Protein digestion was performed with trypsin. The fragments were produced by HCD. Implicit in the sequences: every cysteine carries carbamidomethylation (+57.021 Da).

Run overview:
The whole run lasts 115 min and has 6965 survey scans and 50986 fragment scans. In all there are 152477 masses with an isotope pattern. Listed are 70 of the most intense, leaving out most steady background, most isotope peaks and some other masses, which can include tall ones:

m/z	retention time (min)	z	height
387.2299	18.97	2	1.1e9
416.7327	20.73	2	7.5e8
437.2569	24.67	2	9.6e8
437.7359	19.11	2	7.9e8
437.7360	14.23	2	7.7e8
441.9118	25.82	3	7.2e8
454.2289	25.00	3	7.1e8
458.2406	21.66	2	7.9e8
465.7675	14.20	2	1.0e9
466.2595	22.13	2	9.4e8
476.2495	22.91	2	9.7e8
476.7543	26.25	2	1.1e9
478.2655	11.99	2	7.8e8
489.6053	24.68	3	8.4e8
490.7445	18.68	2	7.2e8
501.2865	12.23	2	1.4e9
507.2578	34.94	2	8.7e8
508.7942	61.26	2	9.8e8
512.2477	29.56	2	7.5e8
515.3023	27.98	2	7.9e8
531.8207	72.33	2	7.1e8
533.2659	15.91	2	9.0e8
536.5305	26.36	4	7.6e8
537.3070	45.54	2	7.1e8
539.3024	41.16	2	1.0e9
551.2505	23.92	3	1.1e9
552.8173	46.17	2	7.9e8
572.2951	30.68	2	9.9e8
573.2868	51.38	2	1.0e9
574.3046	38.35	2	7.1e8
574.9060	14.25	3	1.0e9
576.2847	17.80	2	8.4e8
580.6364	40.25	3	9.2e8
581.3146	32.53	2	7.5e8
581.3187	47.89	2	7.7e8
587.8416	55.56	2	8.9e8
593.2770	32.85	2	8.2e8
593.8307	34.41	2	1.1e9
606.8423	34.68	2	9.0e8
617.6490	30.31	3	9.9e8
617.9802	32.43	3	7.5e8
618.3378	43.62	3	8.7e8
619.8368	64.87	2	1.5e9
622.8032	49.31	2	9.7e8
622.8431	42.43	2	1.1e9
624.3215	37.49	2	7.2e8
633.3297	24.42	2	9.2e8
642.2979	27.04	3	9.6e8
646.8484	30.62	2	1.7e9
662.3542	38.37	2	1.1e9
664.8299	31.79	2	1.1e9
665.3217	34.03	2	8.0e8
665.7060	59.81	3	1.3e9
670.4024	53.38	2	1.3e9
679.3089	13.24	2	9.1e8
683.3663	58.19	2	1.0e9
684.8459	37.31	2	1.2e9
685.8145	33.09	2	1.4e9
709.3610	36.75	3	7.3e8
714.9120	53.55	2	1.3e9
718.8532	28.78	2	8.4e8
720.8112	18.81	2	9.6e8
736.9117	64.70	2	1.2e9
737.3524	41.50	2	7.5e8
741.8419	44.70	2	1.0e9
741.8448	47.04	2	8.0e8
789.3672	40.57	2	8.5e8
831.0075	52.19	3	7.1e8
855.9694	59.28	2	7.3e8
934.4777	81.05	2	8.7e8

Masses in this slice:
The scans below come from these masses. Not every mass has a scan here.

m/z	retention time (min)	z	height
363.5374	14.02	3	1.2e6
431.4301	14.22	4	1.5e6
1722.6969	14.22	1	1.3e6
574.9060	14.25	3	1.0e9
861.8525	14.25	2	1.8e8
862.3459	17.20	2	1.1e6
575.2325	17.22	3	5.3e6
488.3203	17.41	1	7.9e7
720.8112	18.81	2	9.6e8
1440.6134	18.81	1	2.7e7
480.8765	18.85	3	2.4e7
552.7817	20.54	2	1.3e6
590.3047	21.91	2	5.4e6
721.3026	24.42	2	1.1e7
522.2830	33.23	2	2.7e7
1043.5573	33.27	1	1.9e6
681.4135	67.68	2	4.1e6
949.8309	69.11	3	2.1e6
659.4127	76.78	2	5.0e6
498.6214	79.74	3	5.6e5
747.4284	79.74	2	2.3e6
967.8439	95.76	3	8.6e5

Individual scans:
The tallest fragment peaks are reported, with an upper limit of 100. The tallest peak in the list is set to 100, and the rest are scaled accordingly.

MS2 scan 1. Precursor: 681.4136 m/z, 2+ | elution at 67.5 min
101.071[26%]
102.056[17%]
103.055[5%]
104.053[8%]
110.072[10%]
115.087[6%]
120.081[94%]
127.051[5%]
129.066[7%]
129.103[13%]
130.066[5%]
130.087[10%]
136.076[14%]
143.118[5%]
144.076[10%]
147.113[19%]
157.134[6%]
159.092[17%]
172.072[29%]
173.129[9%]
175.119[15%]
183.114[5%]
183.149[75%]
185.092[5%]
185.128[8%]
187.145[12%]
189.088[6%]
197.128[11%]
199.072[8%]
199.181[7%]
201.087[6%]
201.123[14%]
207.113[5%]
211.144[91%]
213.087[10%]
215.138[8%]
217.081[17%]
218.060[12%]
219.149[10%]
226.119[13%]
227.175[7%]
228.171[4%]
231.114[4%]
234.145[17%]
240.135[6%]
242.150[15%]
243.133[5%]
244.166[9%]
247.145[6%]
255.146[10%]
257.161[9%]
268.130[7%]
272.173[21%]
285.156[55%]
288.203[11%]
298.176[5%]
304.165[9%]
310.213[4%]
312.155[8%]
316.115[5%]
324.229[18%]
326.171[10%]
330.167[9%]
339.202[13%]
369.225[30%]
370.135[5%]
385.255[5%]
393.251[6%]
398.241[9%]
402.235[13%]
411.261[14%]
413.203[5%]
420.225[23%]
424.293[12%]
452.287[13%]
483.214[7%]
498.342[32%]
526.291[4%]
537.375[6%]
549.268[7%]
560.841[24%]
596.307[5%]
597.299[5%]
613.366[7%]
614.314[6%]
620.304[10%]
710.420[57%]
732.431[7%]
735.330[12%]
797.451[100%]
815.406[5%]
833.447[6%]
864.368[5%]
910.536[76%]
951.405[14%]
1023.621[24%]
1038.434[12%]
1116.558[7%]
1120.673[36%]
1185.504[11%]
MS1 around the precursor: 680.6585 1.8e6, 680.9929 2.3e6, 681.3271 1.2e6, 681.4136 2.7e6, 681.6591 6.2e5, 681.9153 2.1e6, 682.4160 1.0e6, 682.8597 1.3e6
Interpretation: AGLPLISPDLIPR
Confidence: 99%
Alternative assignments: none found
What each peak is:
mz,ion
175.12,y1
272.17,y2
385.26,y3
498.34,y4
613.37,y5
710.42,y6
797.45,y7
910.54,y8
1023.62,y9
1120.67,y10
560.84,y10^2
129.07,b2
242.15,b3
339.20,b4
452.29,b5
255.15,y2-NH3
101.07,a2
424.29,a5
298.18,internal ISP
324.23,internal LPL
326.17,internal PDL
411.26,internal PLIS
413.20,internal ISPD
Likely interfering peptide: NGLISEIQFSSEDAEWSK (3+), giving y1 147.11, b2 172.07, y2 234.15, b3 285.16, b4 398.24, y3 420.23, y4 549.27, b6 614.31, y5 620.30, y6 735.33, y8 951.41, y9 1038.43, y10 1185.50

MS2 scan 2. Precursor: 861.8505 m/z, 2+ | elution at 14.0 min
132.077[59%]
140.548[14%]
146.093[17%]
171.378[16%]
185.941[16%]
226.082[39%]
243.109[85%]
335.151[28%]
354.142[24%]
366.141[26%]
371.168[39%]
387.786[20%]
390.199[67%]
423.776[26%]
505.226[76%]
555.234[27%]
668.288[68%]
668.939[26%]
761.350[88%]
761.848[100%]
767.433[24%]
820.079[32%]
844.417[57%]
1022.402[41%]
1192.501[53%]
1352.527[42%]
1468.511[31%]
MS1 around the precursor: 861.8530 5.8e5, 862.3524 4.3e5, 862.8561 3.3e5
Interpretation: NQQCGLCGHYDNEK
Confidence: 99%
Alternative assignments: none found
What each peak is:
mz,ion
390.20,y3
505.23,y4
668.29,y5
1022.40,y8
1192.50,y10
1352.53,y11
243.11,b2
371.17,b3
226.08,b2-NH3
354.14,b3-NH3

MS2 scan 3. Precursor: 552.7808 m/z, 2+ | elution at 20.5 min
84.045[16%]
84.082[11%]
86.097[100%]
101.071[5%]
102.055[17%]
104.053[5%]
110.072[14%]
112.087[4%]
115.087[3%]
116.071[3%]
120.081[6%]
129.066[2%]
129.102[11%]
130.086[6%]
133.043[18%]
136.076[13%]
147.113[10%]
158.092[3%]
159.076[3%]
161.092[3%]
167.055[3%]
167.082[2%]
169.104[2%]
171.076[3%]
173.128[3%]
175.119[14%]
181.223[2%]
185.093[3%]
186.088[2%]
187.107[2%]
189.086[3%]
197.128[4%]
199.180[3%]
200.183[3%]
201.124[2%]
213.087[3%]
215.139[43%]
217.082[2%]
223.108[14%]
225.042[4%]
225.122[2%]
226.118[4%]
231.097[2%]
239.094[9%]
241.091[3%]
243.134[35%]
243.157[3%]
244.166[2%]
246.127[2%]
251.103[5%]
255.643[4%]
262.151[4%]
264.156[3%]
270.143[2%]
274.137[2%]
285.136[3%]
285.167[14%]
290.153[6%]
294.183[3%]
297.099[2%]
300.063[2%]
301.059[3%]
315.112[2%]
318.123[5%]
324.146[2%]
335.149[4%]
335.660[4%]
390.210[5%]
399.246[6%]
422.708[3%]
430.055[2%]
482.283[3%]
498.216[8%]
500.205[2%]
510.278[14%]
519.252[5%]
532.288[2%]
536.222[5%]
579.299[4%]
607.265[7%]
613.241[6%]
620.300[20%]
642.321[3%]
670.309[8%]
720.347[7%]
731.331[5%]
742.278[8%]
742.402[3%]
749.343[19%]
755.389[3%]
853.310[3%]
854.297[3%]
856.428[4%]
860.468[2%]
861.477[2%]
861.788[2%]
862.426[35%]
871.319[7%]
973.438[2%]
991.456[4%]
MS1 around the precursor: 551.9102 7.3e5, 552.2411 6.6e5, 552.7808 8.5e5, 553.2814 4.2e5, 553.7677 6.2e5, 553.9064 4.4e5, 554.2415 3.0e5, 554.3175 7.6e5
Interpretation: LELETEQSR
Confidence: 99%
Alternative assignments: none found
What each peak is:
mz,ion
175.12,y1
262.15,y2
390.21,y3
519.25,y4
620.30,y5
749.34,y6
862.43,y7
243.13,b2
158.09,y1-NH3
731.33,y6-H2O
422.71,y7-H2O^2
225.12,b2-H2O
215.14,a2
213.09,internal ET-H2O
231.10,internal ET
84.05,imm. E-H2O
86.10,imm. L/I
101.07,imm. Q
102.06,imm. E
112.09,imm. R-NH3

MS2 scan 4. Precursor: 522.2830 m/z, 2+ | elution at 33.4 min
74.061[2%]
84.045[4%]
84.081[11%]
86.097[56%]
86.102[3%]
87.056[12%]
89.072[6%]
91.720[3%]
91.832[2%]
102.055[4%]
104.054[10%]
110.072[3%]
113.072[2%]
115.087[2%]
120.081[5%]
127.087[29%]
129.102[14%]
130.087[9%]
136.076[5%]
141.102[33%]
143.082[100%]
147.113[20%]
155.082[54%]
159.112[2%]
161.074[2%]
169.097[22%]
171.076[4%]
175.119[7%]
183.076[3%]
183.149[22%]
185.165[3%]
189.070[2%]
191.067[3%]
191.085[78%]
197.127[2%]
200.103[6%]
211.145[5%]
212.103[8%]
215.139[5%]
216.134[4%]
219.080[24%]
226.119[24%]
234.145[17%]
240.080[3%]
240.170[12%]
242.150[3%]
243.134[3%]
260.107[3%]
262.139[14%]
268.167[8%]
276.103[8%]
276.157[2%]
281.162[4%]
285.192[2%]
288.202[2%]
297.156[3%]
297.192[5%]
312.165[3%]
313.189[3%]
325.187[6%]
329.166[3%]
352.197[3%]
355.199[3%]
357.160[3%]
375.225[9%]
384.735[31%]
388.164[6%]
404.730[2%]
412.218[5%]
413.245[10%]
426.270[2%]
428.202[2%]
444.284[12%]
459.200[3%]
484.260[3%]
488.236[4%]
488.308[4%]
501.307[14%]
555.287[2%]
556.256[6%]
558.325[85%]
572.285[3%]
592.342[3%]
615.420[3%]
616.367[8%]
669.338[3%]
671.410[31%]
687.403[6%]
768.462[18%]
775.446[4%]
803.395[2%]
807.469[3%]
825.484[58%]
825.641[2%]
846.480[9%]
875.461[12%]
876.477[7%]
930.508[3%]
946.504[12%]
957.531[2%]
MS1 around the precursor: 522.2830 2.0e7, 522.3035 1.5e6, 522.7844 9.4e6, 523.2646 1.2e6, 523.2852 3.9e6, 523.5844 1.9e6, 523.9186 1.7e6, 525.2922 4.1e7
Interpretation: PAGMAGAILDK
Confidence: 99%
Alternative assignments: none found
What each peak is:
mz,ion
147.11,y1
262.14,y2
375.23,y3
488.31,y4
616.37,y6
687.40,y7
875.46,y9
946.50,y10
169.10,b2
226.12,b3
357.16,b4
428.20,b5
556.26,b7
669.34,b8
129.10,y1-H2O
130.09,y1-NH3
141.10,a2
329.17,a4
200.10,internal AGA
242.15,internal GAI
260.11,internal AGM
313.19,internal AGAI
84.08,imm. K-NH3
86.10,imm. L/I
104.05,imm. M

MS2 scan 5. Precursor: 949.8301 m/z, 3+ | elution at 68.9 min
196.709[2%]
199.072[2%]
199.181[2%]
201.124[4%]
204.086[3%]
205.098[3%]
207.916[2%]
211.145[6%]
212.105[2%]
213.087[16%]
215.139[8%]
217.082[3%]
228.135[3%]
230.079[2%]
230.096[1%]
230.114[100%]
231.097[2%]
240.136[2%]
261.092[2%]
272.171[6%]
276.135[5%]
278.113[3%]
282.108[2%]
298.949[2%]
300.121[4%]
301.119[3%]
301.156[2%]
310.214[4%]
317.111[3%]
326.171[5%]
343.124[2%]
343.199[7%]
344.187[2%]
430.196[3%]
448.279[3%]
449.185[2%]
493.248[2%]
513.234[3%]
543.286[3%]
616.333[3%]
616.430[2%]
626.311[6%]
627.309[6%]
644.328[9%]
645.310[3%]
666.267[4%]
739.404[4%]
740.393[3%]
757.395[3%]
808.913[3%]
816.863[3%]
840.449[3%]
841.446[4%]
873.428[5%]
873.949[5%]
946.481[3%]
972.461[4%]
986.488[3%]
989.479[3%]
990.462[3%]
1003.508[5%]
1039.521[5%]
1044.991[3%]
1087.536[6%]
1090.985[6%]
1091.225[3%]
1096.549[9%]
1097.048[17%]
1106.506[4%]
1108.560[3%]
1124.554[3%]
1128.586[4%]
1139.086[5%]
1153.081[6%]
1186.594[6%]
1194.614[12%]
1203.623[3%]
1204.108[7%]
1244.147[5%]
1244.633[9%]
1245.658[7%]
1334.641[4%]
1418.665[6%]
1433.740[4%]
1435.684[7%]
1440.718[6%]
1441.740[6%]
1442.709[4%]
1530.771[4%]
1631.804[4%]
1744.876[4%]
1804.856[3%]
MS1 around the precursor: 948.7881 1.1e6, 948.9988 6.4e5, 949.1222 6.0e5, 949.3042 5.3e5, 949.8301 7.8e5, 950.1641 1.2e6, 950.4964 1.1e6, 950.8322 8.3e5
Interpretation: TLSDNILTLGNAHHGAYLNADLTVIPN
Confidence: 90%
Alternative assignments: none found
What each peak is:
mz,ion
230.11,y2
343.20,y3
215.14,b2
644.33,b6
946.48,b18^2
1003.51,b19^2
1096.55,b21^2
1153.08,b22^2
1203.62,b23^2
212.11,y2-H2O
213.09,y2-NH3
326.17,y3-NH3
808.91,y15-H2O^2
513.23,b5-H2O
626.31,b6-H2O
627.31,b6-NH3
739.40,b7-H2O
740.39,b7-NH3
840.45,b8-H2O
1087.54,b21-H2O^2
1194.61,b23-H2O^2
1244.15,b24-H2O^2
1244.63,b24-NH3^2
616.33,a6
201.12,internal LS
211.15,internal IP
228.14,internal NI
230.08,internal DN
310.21,internal VIP
317.11,internal SDN
430.20,internal LSDN
1097.05,b21^2 iso1

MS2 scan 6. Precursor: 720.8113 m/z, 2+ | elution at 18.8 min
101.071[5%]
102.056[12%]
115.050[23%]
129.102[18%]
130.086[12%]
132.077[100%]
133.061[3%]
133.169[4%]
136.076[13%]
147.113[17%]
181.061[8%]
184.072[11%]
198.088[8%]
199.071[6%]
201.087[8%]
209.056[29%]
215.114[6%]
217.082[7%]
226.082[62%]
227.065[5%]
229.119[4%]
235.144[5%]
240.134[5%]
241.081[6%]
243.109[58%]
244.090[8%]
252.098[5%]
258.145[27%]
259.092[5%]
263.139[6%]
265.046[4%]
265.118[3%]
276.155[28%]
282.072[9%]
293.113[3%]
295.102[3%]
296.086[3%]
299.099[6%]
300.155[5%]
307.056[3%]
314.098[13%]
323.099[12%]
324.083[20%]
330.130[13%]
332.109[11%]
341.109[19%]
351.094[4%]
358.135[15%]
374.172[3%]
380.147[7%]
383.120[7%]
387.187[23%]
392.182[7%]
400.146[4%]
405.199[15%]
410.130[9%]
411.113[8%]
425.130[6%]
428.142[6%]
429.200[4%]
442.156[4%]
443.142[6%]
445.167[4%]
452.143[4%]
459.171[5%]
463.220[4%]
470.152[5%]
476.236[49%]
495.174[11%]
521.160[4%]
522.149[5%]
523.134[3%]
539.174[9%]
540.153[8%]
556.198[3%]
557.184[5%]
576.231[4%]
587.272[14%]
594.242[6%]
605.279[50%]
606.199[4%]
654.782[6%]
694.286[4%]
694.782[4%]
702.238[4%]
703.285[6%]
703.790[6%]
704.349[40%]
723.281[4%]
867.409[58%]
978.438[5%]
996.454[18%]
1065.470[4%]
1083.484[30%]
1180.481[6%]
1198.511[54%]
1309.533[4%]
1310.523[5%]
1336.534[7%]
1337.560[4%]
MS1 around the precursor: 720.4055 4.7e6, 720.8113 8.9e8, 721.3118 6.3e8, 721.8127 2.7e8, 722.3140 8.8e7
Interpretation: NQDSEYVEAEEK
Confidence: 99%
Alternative assignments: none found
What each peak is:
mz,ion
147.11,y1
276.16,y2
405.20,y3
476.24,y4
605.28,y5
704.35,y6
867.41,y7
996.45,y8
1083.48,y9
1198.51,y10
243.11,b2
358.14,b3
445.17,b4
129.10,y1-H2O
130.09,y1-NH3
258.15,y2-H2O
387.19,y3-H2O
587.27,y5-H2O
978.44,y8-H2O
1065.47,y9-H2O
1309.53,y11-NH3
654.78,y11-H2O^2
226.08,b2-NH3
341.11,b3-NH3
428.14,b4-NH3
556.20,b5-H2O
557.18,b5-NH3
215.11,a2
199.07,internal SE-H2O
201.09,internal EA
217.08,internal SE
229.12,internal VE
235.14,internal YV-CO
241.08,internal EE-H2O
259.09,internal EE
263.14,internal YV
265.12,internal EY-CO
293.11,internal EY
300.16,internal VEA
314.10,internal DSE-H2O
330.13,internal EAE
332.11,internal DSE
374.17,internal EYV-H2O
380.15,internal SEY
392.18,internal EYV
429.20,internal VEAE
459.17,internal EAEE
463.22,internal YVEA
495.17,internal DSEY
101.07,imm. Q
102.06,imm. E
136.08,imm. Y

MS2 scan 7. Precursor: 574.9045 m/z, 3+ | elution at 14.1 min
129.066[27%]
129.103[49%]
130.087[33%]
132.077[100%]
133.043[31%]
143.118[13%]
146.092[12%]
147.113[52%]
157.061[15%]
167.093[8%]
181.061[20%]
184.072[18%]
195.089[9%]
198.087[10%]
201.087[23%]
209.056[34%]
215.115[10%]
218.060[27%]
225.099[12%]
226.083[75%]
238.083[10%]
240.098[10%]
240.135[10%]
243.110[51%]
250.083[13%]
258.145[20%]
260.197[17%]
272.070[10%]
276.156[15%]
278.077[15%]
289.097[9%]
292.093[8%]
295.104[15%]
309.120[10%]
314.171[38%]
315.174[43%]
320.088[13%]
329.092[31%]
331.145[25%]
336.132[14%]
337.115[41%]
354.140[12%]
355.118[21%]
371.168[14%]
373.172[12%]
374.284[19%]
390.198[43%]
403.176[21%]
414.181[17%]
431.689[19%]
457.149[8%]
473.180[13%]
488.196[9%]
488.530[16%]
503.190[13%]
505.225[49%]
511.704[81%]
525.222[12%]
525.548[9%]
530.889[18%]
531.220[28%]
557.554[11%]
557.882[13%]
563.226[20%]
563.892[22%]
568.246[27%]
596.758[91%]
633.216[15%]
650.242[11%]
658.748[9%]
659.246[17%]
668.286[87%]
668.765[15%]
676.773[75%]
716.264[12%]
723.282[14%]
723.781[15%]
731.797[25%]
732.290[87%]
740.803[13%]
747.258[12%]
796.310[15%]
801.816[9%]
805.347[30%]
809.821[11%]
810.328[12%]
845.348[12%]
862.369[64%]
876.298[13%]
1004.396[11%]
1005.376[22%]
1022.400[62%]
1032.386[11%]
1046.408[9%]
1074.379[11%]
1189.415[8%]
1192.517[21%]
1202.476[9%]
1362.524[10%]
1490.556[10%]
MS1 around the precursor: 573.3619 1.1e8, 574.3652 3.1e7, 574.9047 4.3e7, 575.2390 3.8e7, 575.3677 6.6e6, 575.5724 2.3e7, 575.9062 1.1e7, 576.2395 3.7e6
Same neutral mass as scan 2, at another charge and at about the same time. Recurring here: scan 2's b2, b3, y3, y4, y5, y8 and y10.
Interpretation: NQQCGLCGHYDNEK
Confidence: 99%
Alternative assignments: none found
What each peak is:
mz,ion
147.11,y1
276.16,y2
390.20,y3
505.23,y4
668.29,y5
805.35,y6
403.18,y6^2
862.37,y7
431.69,y7^2
1022.40,y8
511.70,y8^2
568.25,y9^2
1192.52,y10
596.76,y10^2
676.77,y11^2
740.80,y12^2
243.11,b2
371.17,b3
129.10,y1-H2O
130.09,y1-NH3
258.15,y2-H2O
373.17,y3-NH3
488.20,y4-NH3
845.35,y7-NH3
1004.40,y8-H2O
1005.38,y8-NH3
503.19,y8-NH3^2
731.80,y12-H2O^2
732.29,y12-NH3^2
225.10,b2-H2O
226.08,b2-NH3
354.14,b3-NH3
658.75,b11-NH3^2
215.12,a2
167.09,internal GH-CO
195.09,internal GH
218.06,internal CG
289.10,internal QC
331.15,internal CGL
355.12,internal CGH
473.18,internal GHYD
133.04,imm. C(cam)

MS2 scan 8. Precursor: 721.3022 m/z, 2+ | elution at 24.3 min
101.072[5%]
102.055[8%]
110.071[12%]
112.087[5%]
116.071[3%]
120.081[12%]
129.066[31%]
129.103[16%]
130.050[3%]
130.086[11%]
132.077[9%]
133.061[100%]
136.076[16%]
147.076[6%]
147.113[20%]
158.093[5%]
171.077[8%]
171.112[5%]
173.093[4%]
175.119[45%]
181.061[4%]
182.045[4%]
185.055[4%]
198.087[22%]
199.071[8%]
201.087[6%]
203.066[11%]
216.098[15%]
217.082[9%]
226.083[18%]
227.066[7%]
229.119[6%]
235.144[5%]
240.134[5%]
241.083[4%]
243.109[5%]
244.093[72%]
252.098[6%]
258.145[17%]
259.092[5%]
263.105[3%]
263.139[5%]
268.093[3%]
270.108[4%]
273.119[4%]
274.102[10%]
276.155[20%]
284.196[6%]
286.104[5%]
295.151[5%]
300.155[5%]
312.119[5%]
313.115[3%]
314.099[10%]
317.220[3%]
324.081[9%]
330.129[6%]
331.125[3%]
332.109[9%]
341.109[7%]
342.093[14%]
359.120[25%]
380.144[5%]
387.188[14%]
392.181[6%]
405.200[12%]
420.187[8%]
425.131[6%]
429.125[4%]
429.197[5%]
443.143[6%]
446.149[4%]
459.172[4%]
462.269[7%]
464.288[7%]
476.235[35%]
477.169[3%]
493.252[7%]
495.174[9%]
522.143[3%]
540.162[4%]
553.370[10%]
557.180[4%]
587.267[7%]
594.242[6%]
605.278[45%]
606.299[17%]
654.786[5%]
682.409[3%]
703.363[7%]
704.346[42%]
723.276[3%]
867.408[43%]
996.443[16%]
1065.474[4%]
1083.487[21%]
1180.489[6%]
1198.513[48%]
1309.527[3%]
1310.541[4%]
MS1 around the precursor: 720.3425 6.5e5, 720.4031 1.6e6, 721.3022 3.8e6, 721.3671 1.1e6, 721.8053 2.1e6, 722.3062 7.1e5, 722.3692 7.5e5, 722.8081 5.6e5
Compared with scan 6, the neutral mass is about 0.98 Da heavier. The peaks in common include that scan's y2, y3, y4, y5, y6, y7, y9 and y10. Shifted by that mass: that scan's b2 to 244.09, b3 to 359.12, b4 to 446.15.
Interpretation: N(+0.98)QDSEYVEAEEK
Confidence: 75%
Alternative assignments: NQ(+0.98)DSEYVEAEEK, probability 20%
What each peak is under the best match:
mz,ion
147.11,y1
276.16,y2
405.20,y3
476.24,y4
605.28,y5
704.35,y6
867.41,y7
1083.49,y9
1198.51,y10
244.09,b2
359.12,b3
446.15,b4
129.10,y1-H2O
130.09,y1-NH3
258.15,y2-H2O
387.19,y3-H2O
587.27,y5-H2O
1065.47,y9-H2O
654.79,y11-H2O^2
226.08,b2-H2O
227.07,b2-NH3
341.11,b3-H2O
342.09,b3-NH3
429.13,b4-NH3
557.18,b5-H2O
216.10,a2
331.13,a3
173.09,internal EA-CO
185.06,internal DS-H2O
199.07,internal SE-H2O
201.09,internal EA
203.07,internal DS
217.08,internal SE
229.12,internal VE
235.14,internal YV-CO
241.08,internal EE-H2O
259.09,internal EE
263.14,internal YV
300.16,internal VEA
312.12,internal EAE-H2O
314.10,internal DSE-H2O
330.13,internal EAE
332.11,internal DSE
380.14,internal SEY
392.18,internal EYV
429.20,internal VEAE
459.17,internal EAEE
495.17,internal DSEY
101.07,imm. Q
102.06,imm. E
136.08,imm. Y

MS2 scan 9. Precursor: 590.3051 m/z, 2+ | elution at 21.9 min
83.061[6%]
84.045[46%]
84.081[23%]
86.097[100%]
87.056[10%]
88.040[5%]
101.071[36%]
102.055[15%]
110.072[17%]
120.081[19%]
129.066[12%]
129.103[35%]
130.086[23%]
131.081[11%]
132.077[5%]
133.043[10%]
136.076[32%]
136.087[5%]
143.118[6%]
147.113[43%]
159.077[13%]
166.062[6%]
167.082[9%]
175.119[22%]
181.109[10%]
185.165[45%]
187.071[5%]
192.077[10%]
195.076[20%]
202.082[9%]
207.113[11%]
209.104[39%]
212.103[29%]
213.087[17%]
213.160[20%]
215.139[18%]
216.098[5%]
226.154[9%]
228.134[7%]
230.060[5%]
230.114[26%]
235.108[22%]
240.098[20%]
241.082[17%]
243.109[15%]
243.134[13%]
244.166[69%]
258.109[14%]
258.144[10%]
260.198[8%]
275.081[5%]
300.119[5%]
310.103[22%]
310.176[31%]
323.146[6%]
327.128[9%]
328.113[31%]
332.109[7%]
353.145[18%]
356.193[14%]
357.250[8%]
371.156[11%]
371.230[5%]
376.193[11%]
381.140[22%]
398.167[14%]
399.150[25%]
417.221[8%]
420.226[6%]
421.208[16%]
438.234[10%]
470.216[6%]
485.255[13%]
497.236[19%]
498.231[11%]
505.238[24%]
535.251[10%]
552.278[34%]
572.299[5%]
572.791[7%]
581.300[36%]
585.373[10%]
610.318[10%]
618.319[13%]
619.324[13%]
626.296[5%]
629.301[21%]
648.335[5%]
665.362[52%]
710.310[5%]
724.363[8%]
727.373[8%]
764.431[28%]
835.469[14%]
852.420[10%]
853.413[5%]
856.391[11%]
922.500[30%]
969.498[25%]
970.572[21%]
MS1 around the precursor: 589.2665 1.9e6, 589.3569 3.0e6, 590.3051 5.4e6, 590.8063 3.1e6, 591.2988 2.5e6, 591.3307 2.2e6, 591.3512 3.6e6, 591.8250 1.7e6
Interpretation: QESAVLNQYK
Confidence: 99%
Alternative assignments: none found
What each peak is:
mz,ion
147.11,y1
310.18,y2
438.23,y3
552.28,y4
665.36,y5
764.43,y6
835.47,y7
922.50,y8
258.11,b2
129.10,y1-H2O
130.09,y1-NH3
420.23,y3-H2O
421.21,y3-NH3
535.25,y4-NH3
648.34,y5-NH3
240.10,b2-H2O
241.08,b2-NH3
327.13,b3-H2O
328.11,b3-NH3
398.17,b4-H2O
399.15,b4-NH3
497.24,b5-H2O
610.32,b6-H2O
724.36,b7-H2O
852.42,b8-H2O
853.41,b8-NH3
101.07,a1
230.11,a2
581.30,p-H2O^2
131.08,internal SA-CO
159.08,internal SA
185.17,internal VL-CO
213.16,internal VL
228.13,internal LN
243.11,internal NQ
258.14,internal SAV
356.19,internal LNQ
371.23,internal SAVL
84.05,imm. E-H2O
84.08,imm. K-NH3
86.10,imm. L/I
87.06,imm. N
102.06,imm. E
136.08,imm. Y

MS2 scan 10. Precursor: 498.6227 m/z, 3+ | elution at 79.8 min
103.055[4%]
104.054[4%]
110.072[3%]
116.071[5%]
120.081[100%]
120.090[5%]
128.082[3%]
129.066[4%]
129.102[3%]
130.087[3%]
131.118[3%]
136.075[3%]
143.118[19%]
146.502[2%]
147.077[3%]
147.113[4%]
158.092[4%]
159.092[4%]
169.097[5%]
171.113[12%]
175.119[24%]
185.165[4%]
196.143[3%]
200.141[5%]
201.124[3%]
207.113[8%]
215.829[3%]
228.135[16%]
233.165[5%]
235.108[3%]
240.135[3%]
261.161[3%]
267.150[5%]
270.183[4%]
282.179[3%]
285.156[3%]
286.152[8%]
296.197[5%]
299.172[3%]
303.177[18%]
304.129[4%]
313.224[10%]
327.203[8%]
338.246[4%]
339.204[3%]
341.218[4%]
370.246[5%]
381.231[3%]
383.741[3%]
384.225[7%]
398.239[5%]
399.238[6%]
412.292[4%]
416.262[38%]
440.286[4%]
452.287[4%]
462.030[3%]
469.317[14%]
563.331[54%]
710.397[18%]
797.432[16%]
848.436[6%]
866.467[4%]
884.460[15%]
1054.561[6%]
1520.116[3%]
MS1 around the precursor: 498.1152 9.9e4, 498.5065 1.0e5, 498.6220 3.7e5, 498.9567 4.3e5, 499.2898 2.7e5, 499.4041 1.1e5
Interpretation: LGGIVGLSSFFLQR
Confidence: 99%
Alternative assignments: none found
What each peak is:
mz,ion
175.12,y1
303.18,y2
416.26,y3
563.33,y4
710.40,y5
797.43,y6
884.46,y7
1054.56,y9
171.11,b2
228.14,b3
341.22,b4
440.29,b5
158.09,y1-NH3
286.15,y2-NH3
399.24,y3-NH3
143.12,a2
200.14,a3
313.22,a4
412.29,a5
201.12,internal LS
207.11,internal SF-CO
233.17,internal FL-CO
235.11,internal SF
261.16,internal FL
270.18,internal GIV
327.20,internal GGIV
120.08,imm. F

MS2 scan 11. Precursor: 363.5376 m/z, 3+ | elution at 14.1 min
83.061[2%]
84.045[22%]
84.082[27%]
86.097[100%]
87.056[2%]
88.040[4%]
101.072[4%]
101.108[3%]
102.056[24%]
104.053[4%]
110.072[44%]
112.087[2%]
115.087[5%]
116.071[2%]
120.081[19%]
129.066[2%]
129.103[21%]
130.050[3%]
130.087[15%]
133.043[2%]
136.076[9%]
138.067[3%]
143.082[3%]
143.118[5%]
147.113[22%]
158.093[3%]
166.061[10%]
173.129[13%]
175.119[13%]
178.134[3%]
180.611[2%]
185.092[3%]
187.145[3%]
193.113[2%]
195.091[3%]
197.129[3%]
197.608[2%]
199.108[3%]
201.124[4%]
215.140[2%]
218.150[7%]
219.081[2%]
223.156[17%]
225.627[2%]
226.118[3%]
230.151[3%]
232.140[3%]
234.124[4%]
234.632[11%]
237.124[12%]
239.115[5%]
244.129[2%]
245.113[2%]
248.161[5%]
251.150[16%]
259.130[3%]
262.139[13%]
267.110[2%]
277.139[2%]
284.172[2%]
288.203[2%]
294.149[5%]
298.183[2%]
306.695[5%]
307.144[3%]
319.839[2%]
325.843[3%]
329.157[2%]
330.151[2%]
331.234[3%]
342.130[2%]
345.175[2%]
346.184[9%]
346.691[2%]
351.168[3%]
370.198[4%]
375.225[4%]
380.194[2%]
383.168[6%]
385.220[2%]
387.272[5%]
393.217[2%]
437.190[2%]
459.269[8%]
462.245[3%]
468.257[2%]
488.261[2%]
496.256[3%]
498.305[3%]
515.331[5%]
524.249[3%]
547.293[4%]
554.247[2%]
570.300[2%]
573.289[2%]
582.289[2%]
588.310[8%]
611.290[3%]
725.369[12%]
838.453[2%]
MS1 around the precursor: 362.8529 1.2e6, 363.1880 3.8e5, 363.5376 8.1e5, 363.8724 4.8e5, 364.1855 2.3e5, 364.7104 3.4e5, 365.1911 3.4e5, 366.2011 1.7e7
Interpretation: IHIHELNGR
Confidence: 99%
Alternative assignments: none found
What each peak is:
mz,ion
175.12,y1
232.14,y2
346.18,y3
459.27,y4
588.31,y5
725.37,y6
838.45,y7
488.26,y8^2
325.84,y8^3
251.15,b2
158.09,y1-NH3
329.16,y3-NH3
570.30,y5-H2O
223.16,a2
380.19,internal IHE
84.05,imm. E-H2O
86.10,imm. L/I
87.06,imm. N
102.06,imm. E
110.07,imm. H
112.09,imm. R-NH3

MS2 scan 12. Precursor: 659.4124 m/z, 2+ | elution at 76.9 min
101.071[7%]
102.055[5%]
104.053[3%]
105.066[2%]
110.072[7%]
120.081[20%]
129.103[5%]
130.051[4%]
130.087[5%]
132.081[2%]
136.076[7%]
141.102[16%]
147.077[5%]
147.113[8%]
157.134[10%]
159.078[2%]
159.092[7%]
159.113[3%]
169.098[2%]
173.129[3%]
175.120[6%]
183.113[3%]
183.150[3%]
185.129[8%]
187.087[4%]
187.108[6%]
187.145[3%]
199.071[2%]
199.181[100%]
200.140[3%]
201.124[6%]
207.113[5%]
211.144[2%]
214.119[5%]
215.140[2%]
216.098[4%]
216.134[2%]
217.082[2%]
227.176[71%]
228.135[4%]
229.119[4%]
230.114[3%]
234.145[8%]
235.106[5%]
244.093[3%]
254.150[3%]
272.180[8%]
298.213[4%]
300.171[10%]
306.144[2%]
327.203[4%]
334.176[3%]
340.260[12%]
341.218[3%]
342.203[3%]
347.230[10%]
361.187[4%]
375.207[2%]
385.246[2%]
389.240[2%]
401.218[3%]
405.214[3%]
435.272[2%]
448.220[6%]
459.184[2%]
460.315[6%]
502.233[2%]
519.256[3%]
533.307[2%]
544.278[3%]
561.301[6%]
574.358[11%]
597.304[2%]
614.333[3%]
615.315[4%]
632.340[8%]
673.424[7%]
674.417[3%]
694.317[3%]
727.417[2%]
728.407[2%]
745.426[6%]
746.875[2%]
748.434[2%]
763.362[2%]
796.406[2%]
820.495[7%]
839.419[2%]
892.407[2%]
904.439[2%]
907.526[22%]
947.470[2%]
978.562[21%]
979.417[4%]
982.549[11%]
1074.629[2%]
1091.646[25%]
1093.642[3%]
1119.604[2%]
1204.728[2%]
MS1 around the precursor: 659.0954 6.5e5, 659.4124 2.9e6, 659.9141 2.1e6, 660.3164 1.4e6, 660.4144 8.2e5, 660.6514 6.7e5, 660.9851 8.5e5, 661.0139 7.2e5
Interpretation: IILASFVNILSK
Confidence: 99%
Alternative assignments: none found
What each peak is:
mz,ion
147.11,y1
234.15,y2
347.23,y3
460.32,y4
574.36,y5
673.42,y6
820.50,y7
907.53,y8
978.56,y9
1091.65,y10
1204.73,y11
227.18,b2
340.26,b3
129.10,y1-H2O
130.09,y1-NH3
216.13,y2-H2O
1074.63,y10-NH3
199.18,a2
157.13,internal LA-CO
159.08,internal AS
173.13,internal LS-CO
183.11,internal LS-H2O
185.13,internal LA
200.14,internal NI-CO
201.12,internal LS
207.11,internal SF-CO
214.12,internal VN
228.14,internal NI
235.11,internal SF
298.21,internal ILA
306.14,internal ASF
327.20,internal VNI
334.18,internal SFV
341.22,internal NIL
361.19,internal FVN
385.25,internal ILAS
405.21,internal ASFV
448.22,internal SFVN
120.08,imm. F
Likely interfering peptide: TQNDLESVISEMDQLEK (3+), giving b2 230.11, y3 389.24, b4 459.18, y6 763.36, y7 892.41

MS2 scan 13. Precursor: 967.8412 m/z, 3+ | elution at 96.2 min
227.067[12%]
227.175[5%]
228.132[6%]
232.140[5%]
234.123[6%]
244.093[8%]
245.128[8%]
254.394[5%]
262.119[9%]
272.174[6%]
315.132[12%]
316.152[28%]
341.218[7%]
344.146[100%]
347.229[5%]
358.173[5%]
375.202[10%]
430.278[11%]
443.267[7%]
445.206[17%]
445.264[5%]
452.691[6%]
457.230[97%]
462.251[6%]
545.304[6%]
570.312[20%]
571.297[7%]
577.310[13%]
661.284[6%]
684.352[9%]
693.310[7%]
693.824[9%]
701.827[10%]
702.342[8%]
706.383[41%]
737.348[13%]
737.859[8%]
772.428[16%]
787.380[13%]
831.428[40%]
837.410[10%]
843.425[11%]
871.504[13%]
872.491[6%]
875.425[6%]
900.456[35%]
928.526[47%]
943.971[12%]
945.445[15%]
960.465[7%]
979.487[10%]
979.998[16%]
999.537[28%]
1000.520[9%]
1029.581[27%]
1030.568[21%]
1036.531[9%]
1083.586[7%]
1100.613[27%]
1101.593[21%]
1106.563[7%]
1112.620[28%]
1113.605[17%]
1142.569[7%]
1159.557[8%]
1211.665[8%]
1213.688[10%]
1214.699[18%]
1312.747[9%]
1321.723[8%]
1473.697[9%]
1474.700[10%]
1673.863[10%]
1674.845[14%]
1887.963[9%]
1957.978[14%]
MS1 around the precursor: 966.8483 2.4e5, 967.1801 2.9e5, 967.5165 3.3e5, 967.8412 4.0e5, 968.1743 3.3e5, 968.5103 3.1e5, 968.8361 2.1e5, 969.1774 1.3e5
Interpretation: (+42.01)-SDVLLNFIAGGVGGSCTVIVGHPFDTVK
Confidence: 90%
Alternative assignments: none found
What each peak is:
mz,ion
347.23,y3
462.25,y4
706.38,y6
843.43,y7
900.46,y8
999.54,y9
1112.62,y10
1211.67,y11
1312.75,y12
1673.86,y16
837.41,y16^2
943.97,y19^2
1957.98,y20
979.49,y20^2
344.15,b3
457.23,b4
570.31,b5
684.35,b6
831.43,b7
227.07,b2-H2O
316.15,a3
227.18,internal LL
228.13,internal LN
234.12,internal NF-CO
245.13,internal PF
262.12,internal NF
341.22,internal LLN
375.20,internal LNF
Likely interfering peptide: SGSNVSQGDITIQDAVLLATGVNIDVVGR (3+), giving y2 232.14, y4 430.28, b5 445.21, y5 545.30, y7 772.43, y8 871.50, y9 928.53, b12 1159.56, y12 1213.69

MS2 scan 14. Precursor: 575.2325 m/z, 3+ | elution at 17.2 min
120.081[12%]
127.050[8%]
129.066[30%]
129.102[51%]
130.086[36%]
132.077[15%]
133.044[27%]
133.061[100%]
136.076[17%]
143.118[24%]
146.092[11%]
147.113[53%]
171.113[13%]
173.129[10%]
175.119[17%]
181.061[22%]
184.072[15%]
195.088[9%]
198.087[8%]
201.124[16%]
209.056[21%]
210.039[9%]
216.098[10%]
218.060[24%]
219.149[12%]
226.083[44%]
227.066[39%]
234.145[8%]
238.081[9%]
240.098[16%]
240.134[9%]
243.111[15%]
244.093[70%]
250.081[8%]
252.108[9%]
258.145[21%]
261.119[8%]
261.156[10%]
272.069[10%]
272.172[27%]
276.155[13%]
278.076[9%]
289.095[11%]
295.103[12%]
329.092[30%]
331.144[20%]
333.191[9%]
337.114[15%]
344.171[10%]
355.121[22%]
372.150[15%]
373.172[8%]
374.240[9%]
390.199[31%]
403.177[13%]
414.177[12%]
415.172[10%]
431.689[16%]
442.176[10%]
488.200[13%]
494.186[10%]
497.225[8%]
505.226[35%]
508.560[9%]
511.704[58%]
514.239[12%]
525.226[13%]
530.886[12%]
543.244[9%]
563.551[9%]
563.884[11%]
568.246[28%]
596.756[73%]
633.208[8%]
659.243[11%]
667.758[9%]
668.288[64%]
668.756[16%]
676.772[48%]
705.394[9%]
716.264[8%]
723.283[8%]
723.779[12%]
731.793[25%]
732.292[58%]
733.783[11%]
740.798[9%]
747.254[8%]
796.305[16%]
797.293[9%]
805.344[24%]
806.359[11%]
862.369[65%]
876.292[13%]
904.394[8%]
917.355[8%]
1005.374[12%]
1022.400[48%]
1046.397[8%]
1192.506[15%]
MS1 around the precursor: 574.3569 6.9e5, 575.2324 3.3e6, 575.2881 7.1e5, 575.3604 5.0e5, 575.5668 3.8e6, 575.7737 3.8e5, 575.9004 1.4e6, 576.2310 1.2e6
Against scan 7, the neutral mass is about 0.98 Da heavier. Recurring here: scan 7's y7^2, y8, y8^2, y9^2, y10, y10^2, y11^2 and y12^2. Moved by the same mass: that scan's b2 to 244.09, b3 to 372.15.
Interpretation: N(+0.98)QQCGLCGHYDNEK
Confidence: 90%
Alternative assignments: NQ(+0.98)QCGLCGHYDNEK, probability 5%
What each peak is under the best match:
mz,ion
147.11,y1
276.16,y2
390.20,y3
505.23,y4
668.29,y5
805.34,y6
403.18,y6^2
862.37,y7
431.69,y7^2
1022.40,y8
511.70,y8^2
568.25,y9^2
1192.51,y10
596.76,y10^2
676.77,y11^2
740.80,y12^2
244.09,b2
372.15,b3
129.10,y1-H2O
130.09,y1-NH3
258.15,y2-H2O
373.17,y3-NH3
488.20,y4-NH3
1005.37,y8-NH3
731.79,y12-H2O^2
732.29,y12-NH3^2
226.08,b2-H2O
227.07,b2-NH3
355.12,b3-NH3
216.10,a2
143.12,internal GL-CO
171.11,internal GL
195.09,internal GH
218.06,internal CG
289.10,internal QC
331.14,internal CGL
133.04,imm. C(cam)
136.08,imm. Y

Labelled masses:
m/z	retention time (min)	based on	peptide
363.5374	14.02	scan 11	IHIHELNGR
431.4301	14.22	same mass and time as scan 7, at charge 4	NQQCGLCGHYDNEK
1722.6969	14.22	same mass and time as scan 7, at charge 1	NQQCGLCGHYDNEK
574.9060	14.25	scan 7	NQQCGLCGHYDNEK
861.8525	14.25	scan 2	NQQCGLCGHYDNEK
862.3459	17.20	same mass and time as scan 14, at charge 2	N(+0.98)QQCGLCGHYDNEK (site uncertain)
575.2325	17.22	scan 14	N(+0.98)QQCGLCGHYDNEK (site uncertain)
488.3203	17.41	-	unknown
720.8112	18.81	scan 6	NQDSEYVEAEEK
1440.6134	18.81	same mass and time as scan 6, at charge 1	NQDSEYVEAEEK
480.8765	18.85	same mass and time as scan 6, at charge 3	NQDSEYVEAEEK
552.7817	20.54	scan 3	LELETEQSR
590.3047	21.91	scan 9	QESAVLNQYK
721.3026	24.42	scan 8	N(+0.98)QDSEYVEAEEK (site uncertain)
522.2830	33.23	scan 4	PAGMAGAILDK
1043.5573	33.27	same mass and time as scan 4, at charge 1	PAGMAGAILDK
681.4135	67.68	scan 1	AGLPLISPDLIPR
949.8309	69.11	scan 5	TLSDNILTLGNAHHGAYLNADLTVIPN
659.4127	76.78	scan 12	IILASFVNILSK
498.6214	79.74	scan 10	LGGIVGLSSFFLQR
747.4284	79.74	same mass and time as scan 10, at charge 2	LGGIVGLSSFFLQR
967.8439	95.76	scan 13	(+42.01)-SDVLLNFIAGGVGGSCTVIVGHPFDTVK